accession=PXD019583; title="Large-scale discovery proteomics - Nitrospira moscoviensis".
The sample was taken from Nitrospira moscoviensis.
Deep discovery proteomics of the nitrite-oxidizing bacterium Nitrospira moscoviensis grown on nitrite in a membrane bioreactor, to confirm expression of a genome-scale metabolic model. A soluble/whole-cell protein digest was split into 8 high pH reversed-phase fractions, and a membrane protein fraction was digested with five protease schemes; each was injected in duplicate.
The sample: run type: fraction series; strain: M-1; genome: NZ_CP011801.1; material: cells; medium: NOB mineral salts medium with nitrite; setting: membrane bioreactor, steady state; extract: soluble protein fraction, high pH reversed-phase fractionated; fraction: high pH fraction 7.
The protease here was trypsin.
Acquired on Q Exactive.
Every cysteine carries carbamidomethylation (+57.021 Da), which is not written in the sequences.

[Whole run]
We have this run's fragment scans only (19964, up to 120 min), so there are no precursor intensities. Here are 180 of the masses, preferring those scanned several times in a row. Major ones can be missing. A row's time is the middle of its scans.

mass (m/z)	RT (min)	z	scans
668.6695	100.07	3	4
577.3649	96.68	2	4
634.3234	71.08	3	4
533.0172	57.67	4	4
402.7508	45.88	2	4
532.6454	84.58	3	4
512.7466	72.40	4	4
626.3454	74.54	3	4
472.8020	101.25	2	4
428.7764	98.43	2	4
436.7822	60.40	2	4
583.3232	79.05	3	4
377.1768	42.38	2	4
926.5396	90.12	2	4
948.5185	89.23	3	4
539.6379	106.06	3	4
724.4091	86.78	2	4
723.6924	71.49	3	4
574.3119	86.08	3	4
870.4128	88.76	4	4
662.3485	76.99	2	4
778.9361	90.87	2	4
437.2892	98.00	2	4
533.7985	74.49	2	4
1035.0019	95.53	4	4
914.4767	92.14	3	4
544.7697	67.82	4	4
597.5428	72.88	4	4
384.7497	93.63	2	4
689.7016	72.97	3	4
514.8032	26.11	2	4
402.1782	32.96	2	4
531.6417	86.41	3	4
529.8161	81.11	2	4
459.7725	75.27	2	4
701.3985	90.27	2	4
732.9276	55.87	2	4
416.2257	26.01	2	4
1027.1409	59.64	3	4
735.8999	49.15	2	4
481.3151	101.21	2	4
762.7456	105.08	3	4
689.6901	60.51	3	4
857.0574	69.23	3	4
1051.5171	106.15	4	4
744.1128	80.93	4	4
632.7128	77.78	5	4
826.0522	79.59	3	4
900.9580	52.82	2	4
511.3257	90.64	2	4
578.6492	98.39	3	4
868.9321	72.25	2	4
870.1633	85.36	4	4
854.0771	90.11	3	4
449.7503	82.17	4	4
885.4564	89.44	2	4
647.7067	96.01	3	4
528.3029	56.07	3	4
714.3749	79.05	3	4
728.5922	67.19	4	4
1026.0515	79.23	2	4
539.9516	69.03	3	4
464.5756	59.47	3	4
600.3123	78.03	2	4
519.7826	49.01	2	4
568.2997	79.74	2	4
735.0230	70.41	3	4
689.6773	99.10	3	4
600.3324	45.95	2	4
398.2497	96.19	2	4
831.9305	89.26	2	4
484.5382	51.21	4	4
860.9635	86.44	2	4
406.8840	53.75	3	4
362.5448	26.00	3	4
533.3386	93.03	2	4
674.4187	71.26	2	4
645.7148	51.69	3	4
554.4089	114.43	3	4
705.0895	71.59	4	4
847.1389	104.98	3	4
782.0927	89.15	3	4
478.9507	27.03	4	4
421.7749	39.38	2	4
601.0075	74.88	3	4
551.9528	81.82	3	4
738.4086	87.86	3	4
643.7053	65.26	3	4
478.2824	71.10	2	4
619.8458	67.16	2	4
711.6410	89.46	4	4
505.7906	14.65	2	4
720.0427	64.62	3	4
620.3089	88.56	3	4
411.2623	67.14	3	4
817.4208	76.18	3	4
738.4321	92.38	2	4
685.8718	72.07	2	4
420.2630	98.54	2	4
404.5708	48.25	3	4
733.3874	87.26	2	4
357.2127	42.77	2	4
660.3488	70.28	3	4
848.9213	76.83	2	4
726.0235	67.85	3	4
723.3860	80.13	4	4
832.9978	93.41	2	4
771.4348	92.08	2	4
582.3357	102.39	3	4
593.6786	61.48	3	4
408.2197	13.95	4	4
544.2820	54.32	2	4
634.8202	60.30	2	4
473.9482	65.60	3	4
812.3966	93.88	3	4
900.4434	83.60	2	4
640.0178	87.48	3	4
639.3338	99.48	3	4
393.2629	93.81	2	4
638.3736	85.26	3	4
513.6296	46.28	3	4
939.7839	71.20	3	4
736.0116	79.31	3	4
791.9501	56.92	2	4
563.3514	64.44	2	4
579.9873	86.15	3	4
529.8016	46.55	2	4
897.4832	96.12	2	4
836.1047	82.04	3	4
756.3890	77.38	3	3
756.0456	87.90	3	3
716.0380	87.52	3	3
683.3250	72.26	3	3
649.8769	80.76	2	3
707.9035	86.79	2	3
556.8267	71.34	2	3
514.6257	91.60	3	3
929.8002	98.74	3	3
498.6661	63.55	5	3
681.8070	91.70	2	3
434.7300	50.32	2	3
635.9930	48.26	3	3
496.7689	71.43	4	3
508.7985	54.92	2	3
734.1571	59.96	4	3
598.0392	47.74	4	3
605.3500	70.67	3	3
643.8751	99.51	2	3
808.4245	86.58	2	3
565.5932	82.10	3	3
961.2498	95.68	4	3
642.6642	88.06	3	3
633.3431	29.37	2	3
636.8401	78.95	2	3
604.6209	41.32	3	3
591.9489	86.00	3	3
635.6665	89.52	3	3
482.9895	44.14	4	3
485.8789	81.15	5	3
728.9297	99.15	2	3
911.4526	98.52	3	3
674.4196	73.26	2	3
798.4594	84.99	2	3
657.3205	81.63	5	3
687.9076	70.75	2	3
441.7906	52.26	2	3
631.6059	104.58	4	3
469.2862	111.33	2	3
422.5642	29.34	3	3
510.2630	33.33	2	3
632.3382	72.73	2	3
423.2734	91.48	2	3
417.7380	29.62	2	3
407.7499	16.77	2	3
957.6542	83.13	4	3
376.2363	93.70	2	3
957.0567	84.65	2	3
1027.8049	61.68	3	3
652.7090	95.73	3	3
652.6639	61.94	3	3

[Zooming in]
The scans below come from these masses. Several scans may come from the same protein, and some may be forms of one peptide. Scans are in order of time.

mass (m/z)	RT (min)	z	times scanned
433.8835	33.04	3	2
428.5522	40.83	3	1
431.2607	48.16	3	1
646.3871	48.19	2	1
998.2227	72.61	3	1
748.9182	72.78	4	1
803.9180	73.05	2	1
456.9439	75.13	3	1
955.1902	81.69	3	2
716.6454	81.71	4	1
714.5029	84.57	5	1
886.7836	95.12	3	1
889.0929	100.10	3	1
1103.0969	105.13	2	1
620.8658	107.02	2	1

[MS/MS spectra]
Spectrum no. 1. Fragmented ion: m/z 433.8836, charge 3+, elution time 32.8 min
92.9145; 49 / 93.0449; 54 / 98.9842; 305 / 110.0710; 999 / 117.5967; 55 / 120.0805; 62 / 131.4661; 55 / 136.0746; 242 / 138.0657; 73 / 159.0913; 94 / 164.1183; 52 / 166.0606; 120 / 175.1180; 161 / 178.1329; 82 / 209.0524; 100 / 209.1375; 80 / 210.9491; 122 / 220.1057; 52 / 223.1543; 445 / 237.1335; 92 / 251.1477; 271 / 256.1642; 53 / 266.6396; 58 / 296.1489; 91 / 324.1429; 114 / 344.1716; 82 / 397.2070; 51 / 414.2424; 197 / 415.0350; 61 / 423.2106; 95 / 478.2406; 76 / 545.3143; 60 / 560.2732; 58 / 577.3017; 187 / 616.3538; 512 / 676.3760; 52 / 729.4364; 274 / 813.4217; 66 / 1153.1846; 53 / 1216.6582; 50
Fragment matches: 175.1180 -> y1 +R, 478.2406 -> y4 +GVM(+15.99), 237.1335 -> b2 +VH, 423.2106 -> b3 +W, 560.2732 -> b4 +H, 414.2424 -> y4-CH4SO, 577.3017 -> y5-CH4SO, 676.3760 -> y6-CH4SO, 209.1375 -> a2, 110.0710 -> imm H, 136.0746 -> imm Y, 159.0913 -> imm W
Plausible peptides:
* VHWHVYGVM(+15.99)R 98%
From: Uncharacterized protein (NITMOv2_0737, A0A0K2G889)

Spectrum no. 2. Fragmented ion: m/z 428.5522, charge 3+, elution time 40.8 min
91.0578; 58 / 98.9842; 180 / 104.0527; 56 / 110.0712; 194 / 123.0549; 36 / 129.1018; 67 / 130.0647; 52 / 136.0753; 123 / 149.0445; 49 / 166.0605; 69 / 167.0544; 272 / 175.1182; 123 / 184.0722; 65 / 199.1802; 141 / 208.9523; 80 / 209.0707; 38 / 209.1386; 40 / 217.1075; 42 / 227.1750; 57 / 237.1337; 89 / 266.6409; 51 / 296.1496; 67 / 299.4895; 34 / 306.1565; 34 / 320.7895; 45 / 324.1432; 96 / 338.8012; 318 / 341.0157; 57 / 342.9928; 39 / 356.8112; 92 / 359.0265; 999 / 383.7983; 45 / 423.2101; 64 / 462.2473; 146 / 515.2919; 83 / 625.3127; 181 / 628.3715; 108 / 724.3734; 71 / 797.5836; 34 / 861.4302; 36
Relative to scan 1, the neutral mass is about 15.99 Da lighter. Recurring here: scan 1's b2, b3 and y1. Moved by the same mass: that scan's y4 to 462.2473.
Fragment matches: 175.1182 -> y1 +R, 306.1565 -> y2 +M, 462.2473 -> y4 +GV, 625.3127 -> y5 +Y, 724.3734 -> y6 +V, 861.4302 -> y7 +H, 237.1337 -> b2 +VH, 423.2101 -> b3 +W, 209.1386 -> a2, 104.0527 -> imm M, 110.0712 -> imm H, 136.0753 -> imm Y
Plausible peptides:
* VHWHVYGVMR 99%
From: Uncharacterized protein (NITMOv2_0737, A0A0K2G889)

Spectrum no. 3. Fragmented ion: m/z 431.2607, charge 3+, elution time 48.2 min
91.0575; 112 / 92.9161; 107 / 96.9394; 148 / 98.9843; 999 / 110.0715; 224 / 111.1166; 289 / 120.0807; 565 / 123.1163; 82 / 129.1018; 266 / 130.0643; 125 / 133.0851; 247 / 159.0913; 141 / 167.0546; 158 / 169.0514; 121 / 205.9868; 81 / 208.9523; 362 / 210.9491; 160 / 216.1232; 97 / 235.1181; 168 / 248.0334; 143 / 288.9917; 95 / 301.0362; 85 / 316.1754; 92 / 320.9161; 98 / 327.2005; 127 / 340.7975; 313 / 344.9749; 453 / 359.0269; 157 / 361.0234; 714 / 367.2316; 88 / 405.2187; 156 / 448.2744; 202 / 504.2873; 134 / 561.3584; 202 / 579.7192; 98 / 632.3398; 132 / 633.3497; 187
Fragment matches: 448.2744 -> y4, 561.3584 -> y5 +L, 235.1181 -> b2 +HP, 405.2187 -> b4 +VA, 504.2873 -> b5 +V, 632.3398 -> b7 +AG, 129.1018 -> y1-H2O, 216.1232 -> y4-NH3²⁺, 316.1754 -> b3-H2O, 110.0715 -> imm H
Plausible peptides:
* HPVAVAGVLTSLK 99%
From: GTP pyrophosphokinase (relA, A0A0K2GGB9)

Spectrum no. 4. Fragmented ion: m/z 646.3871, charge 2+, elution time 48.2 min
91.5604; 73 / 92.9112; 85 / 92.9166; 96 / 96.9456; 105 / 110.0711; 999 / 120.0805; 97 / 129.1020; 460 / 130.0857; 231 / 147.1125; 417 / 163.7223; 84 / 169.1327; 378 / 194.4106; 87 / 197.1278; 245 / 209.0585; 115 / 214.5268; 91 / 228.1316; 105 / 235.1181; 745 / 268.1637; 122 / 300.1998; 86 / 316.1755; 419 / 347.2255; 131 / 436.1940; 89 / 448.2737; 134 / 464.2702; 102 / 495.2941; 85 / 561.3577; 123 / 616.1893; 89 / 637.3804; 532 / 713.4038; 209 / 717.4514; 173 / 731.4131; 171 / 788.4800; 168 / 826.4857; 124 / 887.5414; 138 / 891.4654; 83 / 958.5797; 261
The same neutral mass as scan 3, in a different charge state and at about the same time. Shared peaks include scan 3's b2, y4 and y5.
Fragment matches: 147.1125 -> y1 +K, 347.2255 -> y3 +SL, 448.2737 -> y4 +T, 561.3577 -> y5 +L, 717.4514 -> y7 +GV, 788.4800 -> y8 +A, 887.5414 -> y9 +V, 958.5797 -> y10 +A, 235.1181 -> b2 +HP, 731.4131 -> b8, 129.1020 -> y1-H2O, 130.0857 -> y1-NH3, 316.1755 -> b3-H2O, 713.4038 -> b8-H2O, 826.4857 -> b9-H2O, 464.2702 -> b10-H2O²⁺, 637.3804 -> parent-H2O²⁺, 169.1327 -> internal-PV-CO, 197.1278 -> internal-PV, 228.1316 -> internal-VAG, 268.1637 -> internal-PVA, 110.0711 -> imm H
Plausible peptides:
* HPVAVAGVLTSLK 99%
From: GTP pyrophosphokinase (relA, A0A0K2GGB9)

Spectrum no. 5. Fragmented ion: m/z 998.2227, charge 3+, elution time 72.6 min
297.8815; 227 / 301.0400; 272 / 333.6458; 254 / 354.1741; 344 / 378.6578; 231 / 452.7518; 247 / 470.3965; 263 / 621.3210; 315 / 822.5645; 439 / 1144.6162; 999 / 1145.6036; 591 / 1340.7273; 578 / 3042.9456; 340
Fragment matches: 621.3210 -> y6, 1144.6162 -> y11, 1340.7273 -> y13 +PV, 822.5645 -> b7, 354.1741 -> internal-PQQ
Plausible peptides:
* KTRPIILPQQFGGSQPVPEALLTGSQTK via the M+1 peak 60%
From: Biotin carboxyl carrier protein of acetyl-CoA carboxylase (accB, A0A0K2GC14), if the peptide is right

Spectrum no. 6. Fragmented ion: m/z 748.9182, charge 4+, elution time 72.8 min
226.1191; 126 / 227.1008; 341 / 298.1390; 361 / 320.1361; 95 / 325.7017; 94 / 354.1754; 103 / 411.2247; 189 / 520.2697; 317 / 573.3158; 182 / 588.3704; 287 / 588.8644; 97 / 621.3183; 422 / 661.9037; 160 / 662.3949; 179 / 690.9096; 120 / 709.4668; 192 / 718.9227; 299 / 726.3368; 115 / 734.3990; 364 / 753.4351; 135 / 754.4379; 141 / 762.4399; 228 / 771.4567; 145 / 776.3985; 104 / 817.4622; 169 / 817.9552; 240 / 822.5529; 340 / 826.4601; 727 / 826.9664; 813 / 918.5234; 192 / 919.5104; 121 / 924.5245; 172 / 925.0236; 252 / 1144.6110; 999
Fragment matches: 520.2697 -> y5, 621.3183 -> y6 +T, 734.3990 -> y7 +L, 918.5234 -> y9 +AL, 1144.6110 -> y11 +PE, 709.4668 -> b6, 822.5529 -> b7 +L, 588.3704 -> b10²⁺ +PQQ, 661.9037 -> b11²⁺ +F, 718.9227 -> b13²⁺ +GG, 762.4399 -> b14²⁺ +S, 826.4601 -> b15²⁺ +Q, 924.5245 -> b17²⁺ +PV, 753.4351 -> b21³⁺, 817.4622 -> b15-H2O²⁺, 817.9552 -> b15-NH3²⁺, 226.1191 -> internal-PQ, 227.1008 -> internal-PE, 298.1390 -> internal-PEA, 354.1754 -> internal-PQQ, 411.2247 -> internal-PEAL, 826.9664 -> b15²⁺ iso1, 925.0236 -> b17²⁺ iso1
Plausible peptides:
* KTRPIILPQQFGGSQPVPEALLTGSQTK via the M+1 peak 90%
From: Biotin carboxyl carrier protein of acetyl-CoA carboxylase (accB, A0A0K2GC14)

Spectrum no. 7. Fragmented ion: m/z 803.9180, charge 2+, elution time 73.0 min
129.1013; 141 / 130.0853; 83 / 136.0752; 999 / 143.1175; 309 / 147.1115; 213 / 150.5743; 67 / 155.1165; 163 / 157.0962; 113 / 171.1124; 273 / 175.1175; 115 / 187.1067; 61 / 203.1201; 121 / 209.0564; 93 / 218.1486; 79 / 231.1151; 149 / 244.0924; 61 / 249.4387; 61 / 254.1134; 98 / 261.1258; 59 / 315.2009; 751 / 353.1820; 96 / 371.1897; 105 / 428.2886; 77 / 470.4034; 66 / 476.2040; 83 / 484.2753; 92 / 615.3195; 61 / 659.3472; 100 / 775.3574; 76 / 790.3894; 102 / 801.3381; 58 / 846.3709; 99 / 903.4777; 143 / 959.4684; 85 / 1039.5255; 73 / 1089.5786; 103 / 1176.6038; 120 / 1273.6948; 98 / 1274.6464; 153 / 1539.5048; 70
Fragment matches: 147.1115 -> y1 +K, 218.1486 -> y2 +A, 315.2009 -> y3 +P, 428.2886 -> y4 +I, 659.3472 -> y6 +CA, 790.3894 -> y7 +M, 903.4777 -> y8 +L, 1089.5786 -> y10 +SV, 1176.6038 -> y11 +S, 171.1124 -> b2 +AV, 129.1013 -> y1-H2O, 130.0853 -> y1-NH3, 1274.6464 -> b12-H2O, 143.1175 -> a2, 187.1067 -> internal-SV, 371.1897 -> internal-PSSV, 484.2753 -> internal-PSSVL, 136.0752 -> imm Y
Plausible peptides:
* AVYPSSVLMCAIPAK 99%
From: Histidinol dehydrogenase (hisD, A0A0K2G8J1)

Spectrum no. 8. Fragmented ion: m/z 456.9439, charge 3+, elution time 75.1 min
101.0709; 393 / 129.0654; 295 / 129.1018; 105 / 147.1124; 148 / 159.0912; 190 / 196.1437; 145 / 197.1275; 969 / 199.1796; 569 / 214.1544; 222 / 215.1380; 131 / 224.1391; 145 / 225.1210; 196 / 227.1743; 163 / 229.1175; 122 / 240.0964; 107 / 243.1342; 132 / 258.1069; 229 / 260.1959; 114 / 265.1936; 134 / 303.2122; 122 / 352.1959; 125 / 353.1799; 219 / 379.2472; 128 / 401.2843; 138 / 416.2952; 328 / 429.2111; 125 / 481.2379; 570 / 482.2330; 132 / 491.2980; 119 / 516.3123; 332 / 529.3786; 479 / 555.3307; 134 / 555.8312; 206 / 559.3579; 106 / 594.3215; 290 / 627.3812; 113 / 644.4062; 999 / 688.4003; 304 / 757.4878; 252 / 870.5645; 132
Fragment matches: 147.1124 -> y1 +K, 303.2122 -> y2 +R, 416.2952 -> y3 +L, 529.3786 -> y4 +L, 265.1936 -> y4²⁺, 644.4062 -> y5 +D, 757.4878 -> y6 +I, 379.2472 -> y6²⁺, 870.5645 -> y7 +L, 129.1018 -> y1-H2O, 627.3812 -> y5-NH3, 555.3307 -> y9-H2O²⁺, 555.8312 -> y9-NH3²⁺, 224.1391 -> b2-H2O, 225.1210 -> b2-NH3, 352.1959 -> b3-H2O, 353.1799 -> b3-NH3, 481.2379 -> b4-H2O, 594.3215 -> b5-H2O, 101.0709 -> a1, 214.1544 -> a2, 199.1796 -> internal-LI-CO, 215.1380 -> internal-EL-CO, 227.1743 -> internal-LI, 229.1175 -> internal-ID, 240.0964 -> internal-QE-H2O, 243.1342 -> internal-EL, 258.1069 -> internal-QE
Plausible peptides:
* QIQELIDLLRK 99%
From: Biotin carboxyl carrier protein of acetyl-CoA carboxylase (accB, A0A0K2GC14)

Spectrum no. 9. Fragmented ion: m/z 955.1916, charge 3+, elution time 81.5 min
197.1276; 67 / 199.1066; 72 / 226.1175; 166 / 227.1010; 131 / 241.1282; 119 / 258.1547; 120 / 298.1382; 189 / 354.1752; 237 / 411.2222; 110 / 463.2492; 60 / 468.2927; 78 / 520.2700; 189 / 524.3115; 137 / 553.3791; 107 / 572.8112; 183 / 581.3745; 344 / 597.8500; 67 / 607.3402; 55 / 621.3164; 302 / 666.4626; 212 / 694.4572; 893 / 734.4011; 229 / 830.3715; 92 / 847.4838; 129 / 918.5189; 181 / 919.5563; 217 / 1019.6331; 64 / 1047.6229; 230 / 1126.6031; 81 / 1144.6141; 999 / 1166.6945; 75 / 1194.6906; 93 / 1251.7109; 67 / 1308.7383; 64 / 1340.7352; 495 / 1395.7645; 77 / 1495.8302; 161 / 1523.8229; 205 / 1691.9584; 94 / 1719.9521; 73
Fragment matches: 463.2492 -> y4, 520.2700 -> y5 +G, 621.3164 -> y6 +T, 734.4011 -> y7 +L, 847.4838 -> y8 +L, 918.5189 -> y9 +A, 1144.6141 -> y11 +PE, 572.8112 -> y11²⁺, 1340.7352 -> y13 +PV, 258.1547 -> b2 +TR, 468.2927 -> b4 +PI, 581.3745 -> b5 +I, 694.4572 -> b6 +L, 1047.6229 -> b9 +PQQ, 524.3115 -> b9²⁺, 1194.6906 -> b10 +F, 597.8500 -> b10²⁺, 1251.7109 -> b11 +G, 1308.7383 -> b12 +G, 1395.7645 -> b13 +S, 1523.8229 -> b14 +Q, 1719.9521 -> b16 +PV, 1126.6031 -> y11-H2O, 241.1282 -> b2-NH3, 553.3791 -> a5, 666.4626 -> a6, 1019.6331 -> a9, 1166.6945 -> a10, 1495.8302 -> a14, 1691.9584 -> a16, 197.1276 -> internal-PV, 199.1066 -> internal-PE-CO, 226.1175 -> internal-PQ, 227.1010 -> internal-PE, 298.1382 -> internal-PEA, 354.1752 -> internal-PQQ, 411.2222 -> internal-PEAL, 607.3402 -> internal-PVPEAL
Plausible peptides:
* TRPIILPQQFGGSQPVPEALLTGSQTK 99%
From: Biotin carboxyl carrier protein of acetyl-CoA carboxylase (accB, A0A0K2GC14)

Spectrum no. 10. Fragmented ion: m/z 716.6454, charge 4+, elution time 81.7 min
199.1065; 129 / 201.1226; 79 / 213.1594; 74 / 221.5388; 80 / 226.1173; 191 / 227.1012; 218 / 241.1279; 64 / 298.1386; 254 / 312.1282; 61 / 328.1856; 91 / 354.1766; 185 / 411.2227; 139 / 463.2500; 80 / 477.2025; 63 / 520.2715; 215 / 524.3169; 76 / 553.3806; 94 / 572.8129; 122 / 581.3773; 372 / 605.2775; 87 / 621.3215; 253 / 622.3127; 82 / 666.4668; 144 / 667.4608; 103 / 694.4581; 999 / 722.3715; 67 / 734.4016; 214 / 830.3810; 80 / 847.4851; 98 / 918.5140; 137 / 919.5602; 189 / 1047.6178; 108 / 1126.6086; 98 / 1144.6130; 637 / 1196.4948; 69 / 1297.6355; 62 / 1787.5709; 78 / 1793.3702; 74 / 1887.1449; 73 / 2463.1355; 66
The same neutral mass as scan 9, at another charge and at about the same time. Recurring here: that scan's y4, y5, y6, y7, y8, y9, y11 and y11²⁺.
Fragment matches: 463.2500 -> y4, 520.2715 -> y5 +G, 621.3215 -> y6 +T, 734.4016 -> y7 +L, 847.4851 -> y8 +L, 918.5140 -> y9 +A, 1144.6130 -> y11 +PE, 572.8129 -> y11²⁺, 581.3773 -> b5, 694.4581 -> b6 +L, 919.5602 -> b8 +PQ, 1047.6178 -> b9 +Q, 524.3169 -> b9²⁺, 1126.6086 -> y11-H2O, 241.1279 -> b2-NH3, 553.3806 -> a5, 666.4668 -> a6, 199.1065 -> internal-PE-CO, 226.1173 -> internal-PQ, 227.1012 -> internal-PE, 298.1386 -> internal-PEA, 354.1766 -> internal-PQQ, 411.2227 -> internal-PEAL
Plausible peptides:
* TRPIILPQQFGGSQPVPEALLTGSQTK 90%
From: Biotin carboxyl carrier protein of acetyl-CoA carboxylase (accB, A0A0K2GC14)

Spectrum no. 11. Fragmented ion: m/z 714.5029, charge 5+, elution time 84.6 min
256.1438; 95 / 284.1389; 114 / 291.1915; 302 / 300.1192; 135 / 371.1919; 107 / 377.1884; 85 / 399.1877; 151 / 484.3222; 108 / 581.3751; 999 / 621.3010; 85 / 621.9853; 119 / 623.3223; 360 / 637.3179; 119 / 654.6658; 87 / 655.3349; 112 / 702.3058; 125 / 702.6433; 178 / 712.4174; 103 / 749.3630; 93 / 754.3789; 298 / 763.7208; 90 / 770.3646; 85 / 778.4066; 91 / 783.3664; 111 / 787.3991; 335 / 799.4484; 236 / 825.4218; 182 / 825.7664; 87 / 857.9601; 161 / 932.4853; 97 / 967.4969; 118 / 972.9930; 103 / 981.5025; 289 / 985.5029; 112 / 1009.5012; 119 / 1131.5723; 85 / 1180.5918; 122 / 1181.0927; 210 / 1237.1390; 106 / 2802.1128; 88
Fragment matches: none made
Plausible peptides: unassigned

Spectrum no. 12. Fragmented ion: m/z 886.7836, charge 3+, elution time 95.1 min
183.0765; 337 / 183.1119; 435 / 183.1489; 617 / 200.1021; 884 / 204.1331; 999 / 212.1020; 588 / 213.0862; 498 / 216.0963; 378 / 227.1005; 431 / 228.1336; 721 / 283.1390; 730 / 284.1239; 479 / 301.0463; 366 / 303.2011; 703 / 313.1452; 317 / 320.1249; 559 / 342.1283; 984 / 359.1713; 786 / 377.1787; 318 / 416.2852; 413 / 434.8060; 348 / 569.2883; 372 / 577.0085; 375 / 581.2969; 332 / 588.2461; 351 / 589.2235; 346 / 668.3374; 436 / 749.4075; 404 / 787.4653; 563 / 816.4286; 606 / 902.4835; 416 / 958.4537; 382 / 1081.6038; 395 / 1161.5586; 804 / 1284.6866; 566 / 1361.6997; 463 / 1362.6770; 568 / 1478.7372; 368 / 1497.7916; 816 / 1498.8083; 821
Fragment matches: 204.1331 -> y2 +GK, 303.2011 -> y3 +V, 416.2852 -> y4 +I, 787.4653 -> y8, 200.1021 -> b2 +QA, 183.0765 -> b2-NH3, 589.2235 -> b6-NH3, 228.1336 -> internal-AVG, 320.1249 -> internal-GFD, 342.1283 -> internal-PDE
Plausible peptides:
* QAGFDSPDELAAAVGFGHVATAQIVGK via the M+2 peak 60%
From: GTP pyrophosphokinase (relA, A0A0K2GGB9), if the peptide is right

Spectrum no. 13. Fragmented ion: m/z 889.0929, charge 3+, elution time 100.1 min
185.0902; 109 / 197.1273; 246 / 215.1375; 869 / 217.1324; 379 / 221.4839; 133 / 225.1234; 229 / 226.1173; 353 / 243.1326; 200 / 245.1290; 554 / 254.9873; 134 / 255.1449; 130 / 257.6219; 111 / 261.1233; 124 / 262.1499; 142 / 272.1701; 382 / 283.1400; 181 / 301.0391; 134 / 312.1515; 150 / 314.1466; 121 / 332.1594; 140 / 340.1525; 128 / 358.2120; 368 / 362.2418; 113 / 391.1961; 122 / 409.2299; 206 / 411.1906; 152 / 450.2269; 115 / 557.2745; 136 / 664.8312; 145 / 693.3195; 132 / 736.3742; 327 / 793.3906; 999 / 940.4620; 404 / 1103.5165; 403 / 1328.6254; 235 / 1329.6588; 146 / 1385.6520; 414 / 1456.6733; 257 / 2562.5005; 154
Fragment matches: 272.1701 -> y2 +PR, 409.2299 -> y3 +H, 736.3742 -> y6 +PTE, 793.3906 -> y7 +G, 940.4620 -> y8 +F, 1103.5165 -> y9 +Y, 1328.6254 -> y11 +PQ, 664.8312 -> y11²⁺, 1385.6520 -> y12 +G, 693.3195 -> y12²⁺, 1456.6733 -> y13 +A, 243.1326 -> b2 +EL, 255.1449 -> y2-NH3, 261.1233 -> y4-NH3²⁺, 225.1234 -> b2-H2O, 312.1515 -> b3-H2O, 215.1375 -> a2, 185.0902 -> internal-SP, 217.1324 -> internal-PF-CO, 226.1173 -> internal-PQ, 245.1290 -> internal-PF, 283.1400 -> internal-GPQ, 314.1466 -> internal-SPF-H2O, 332.1594 -> internal-SPF, 358.2120 -> internal-PFL
Plausible peptides:
* ELSPFLMLDYAGPQYFGPTEHPR 90%
From: Putative Quercetin 2,3-dioxygenase (NITMOv2_0011, A0A0K2G6A6)

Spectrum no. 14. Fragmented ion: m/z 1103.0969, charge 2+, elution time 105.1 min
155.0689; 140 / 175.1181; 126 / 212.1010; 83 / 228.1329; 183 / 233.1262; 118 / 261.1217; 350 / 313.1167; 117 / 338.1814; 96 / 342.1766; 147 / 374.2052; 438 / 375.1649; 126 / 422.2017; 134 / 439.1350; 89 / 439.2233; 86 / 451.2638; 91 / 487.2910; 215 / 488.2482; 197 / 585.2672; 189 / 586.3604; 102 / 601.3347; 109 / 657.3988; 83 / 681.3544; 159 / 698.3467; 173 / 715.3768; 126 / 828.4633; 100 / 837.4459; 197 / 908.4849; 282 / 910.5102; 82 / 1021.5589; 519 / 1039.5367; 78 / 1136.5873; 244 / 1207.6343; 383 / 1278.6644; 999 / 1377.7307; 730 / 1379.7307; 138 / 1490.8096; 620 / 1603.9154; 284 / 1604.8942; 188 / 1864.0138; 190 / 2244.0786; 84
Fragment matches: 175.1181 -> y1 +R, 338.1814 -> y2 +Y, 451.2638 -> y3 +I, 681.3544 -> y5 +TE, 837.4459 -> y7 +GV, 908.4849 -> y8 +A, 1021.5589 -> y9 +I, 1136.5873 -> y10 +D, 1207.6343 -> y11 +A, 1278.6644 -> y12 +A, 1377.7307 -> y13 +V, 1490.8096 -> y14 +L, 1603.9154 -> y15 +L, 1864.0138 -> y17 +PY, 228.1329 -> b3 +GGI, 342.1766 -> b4 +N, 439.2233 -> b5 +P, 715.3768 -> b7 +YL, 828.4633 -> b8 +L, 422.2017 -> b5-NH3, 585.2672 -> b6-NH3, 698.3467 -> b7-NH3, 910.5102 -> b9-NH3, 212.1010 -> internal-NP, 233.1262 -> internal-PY-CO, 261.1217 -> internal-PY, 374.2052 -> internal-PYL, 375.1649 -> internal-NPY, 487.2910 -> internal-PYLL, 488.2482 -> internal-INPY, 586.3604 -> internal-PYLLV, 657.3988 -> internal-PYLLVA
Plausible peptides:
* GGINPYLLVAADIAGVTEIYR 99%
From: Histidinol dehydrogenase (hisD, A0A0K2G8J1)

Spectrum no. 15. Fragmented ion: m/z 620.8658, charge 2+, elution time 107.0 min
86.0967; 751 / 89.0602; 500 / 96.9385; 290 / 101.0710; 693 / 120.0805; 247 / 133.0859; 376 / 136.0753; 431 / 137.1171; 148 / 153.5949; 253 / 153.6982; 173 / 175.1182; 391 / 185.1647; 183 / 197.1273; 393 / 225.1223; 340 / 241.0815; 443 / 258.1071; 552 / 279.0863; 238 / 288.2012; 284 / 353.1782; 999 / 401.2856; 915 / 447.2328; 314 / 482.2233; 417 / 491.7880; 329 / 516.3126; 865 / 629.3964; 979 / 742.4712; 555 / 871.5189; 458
Compared with scan 8, the neutral mass is about 128.09 Da lighter. Shifted by that mass: that scan's y2 to 175.1182 (y1 here), y3 to 288.2012 (y2 here), y4 to 401.2856 (y3 here), y5 to 516.3126 (y4 here), y6 to 629.3964 (y5 here).
Fragment matches: 175.1182 -> y1 +R, 288.2012 -> y2 +L, 401.2856 -> y3 +L, 516.3126 -> y4 +D, 629.3964 -> y5 +I, 742.4712 -> y6 +L, 871.5189 -> y7 +E, 225.1223 -> b2-NH3, 353.1782 -> b3-NH3, 482.2233 -> b4-NH3, 101.0710 -> a1, 258.1071 -> internal-QE, 86.0967 -> imm L/I
Plausible peptides:
* QIQELIDLLR 99%
From: Biotin carboxyl carrier protein of acetyl-CoA carboxylase (accB, A0A0K2GC14)

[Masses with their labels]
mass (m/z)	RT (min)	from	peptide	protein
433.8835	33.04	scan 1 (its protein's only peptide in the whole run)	VHWHVYGVM(+15.99)R	Uncharacterized protein (A0A0K2G889) (rests on one peptide)
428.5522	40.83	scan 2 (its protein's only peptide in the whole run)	VHWHVYGVMR	Uncharacterized protein (A0A0K2G889) (rests on one peptide)
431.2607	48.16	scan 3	HPVAVAGVLTSLK	relA
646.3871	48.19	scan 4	HPVAVAGVLTSLK	relA
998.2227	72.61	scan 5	KTRPIILPQQFGGSQPVPEALLTGSQTK via the M+1 peak (uncertain)	accB, if the peptide is right
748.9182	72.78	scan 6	KTRPIILPQQFGGSQPVPEALLTGSQTK via the M+1 peak	accB
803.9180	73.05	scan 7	AVYPSSVLMCAIPAK	hisD
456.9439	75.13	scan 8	QIQELIDLLRK	accB
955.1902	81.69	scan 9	TRPIILPQQFGGSQPVPEALLTGSQTK	accB
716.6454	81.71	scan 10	TRPIILPQQFGGSQPVPEALLTGSQTK	accB
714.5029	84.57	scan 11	not assigned	-
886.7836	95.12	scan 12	QAGFDSPDELAAAVGFGHVATAQIVGK via the M+2 peak (uncertain)	relA, if the peptide is right
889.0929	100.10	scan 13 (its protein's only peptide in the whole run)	ELSPFLMLDYAGPQYFGPTEHPR	Putative Quercetin 2,3-dioxygenase (A0A0K2G6A6) (rests on one peptide)
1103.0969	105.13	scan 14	GGINPYLLVAADIAGVTEIYR	hisD
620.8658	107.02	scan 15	QIQELIDLLR	accB

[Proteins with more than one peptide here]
- Scans 6, 8, 9, 10 and 15: 4 peptides of Biotin carboxyl carrier protein of acetyl-CoA carboxylase (accB, A0A0K2GC14). These scans cover residues 12-50 of its 189 residues. Scan 5 may belong here too.
- Scans 7 and 14: 2 peptides of Histidinol dehydrogenase (hisD, A0A0K2G8J1). These scans cover residues 134-148 and 164-184 of its 427 residues.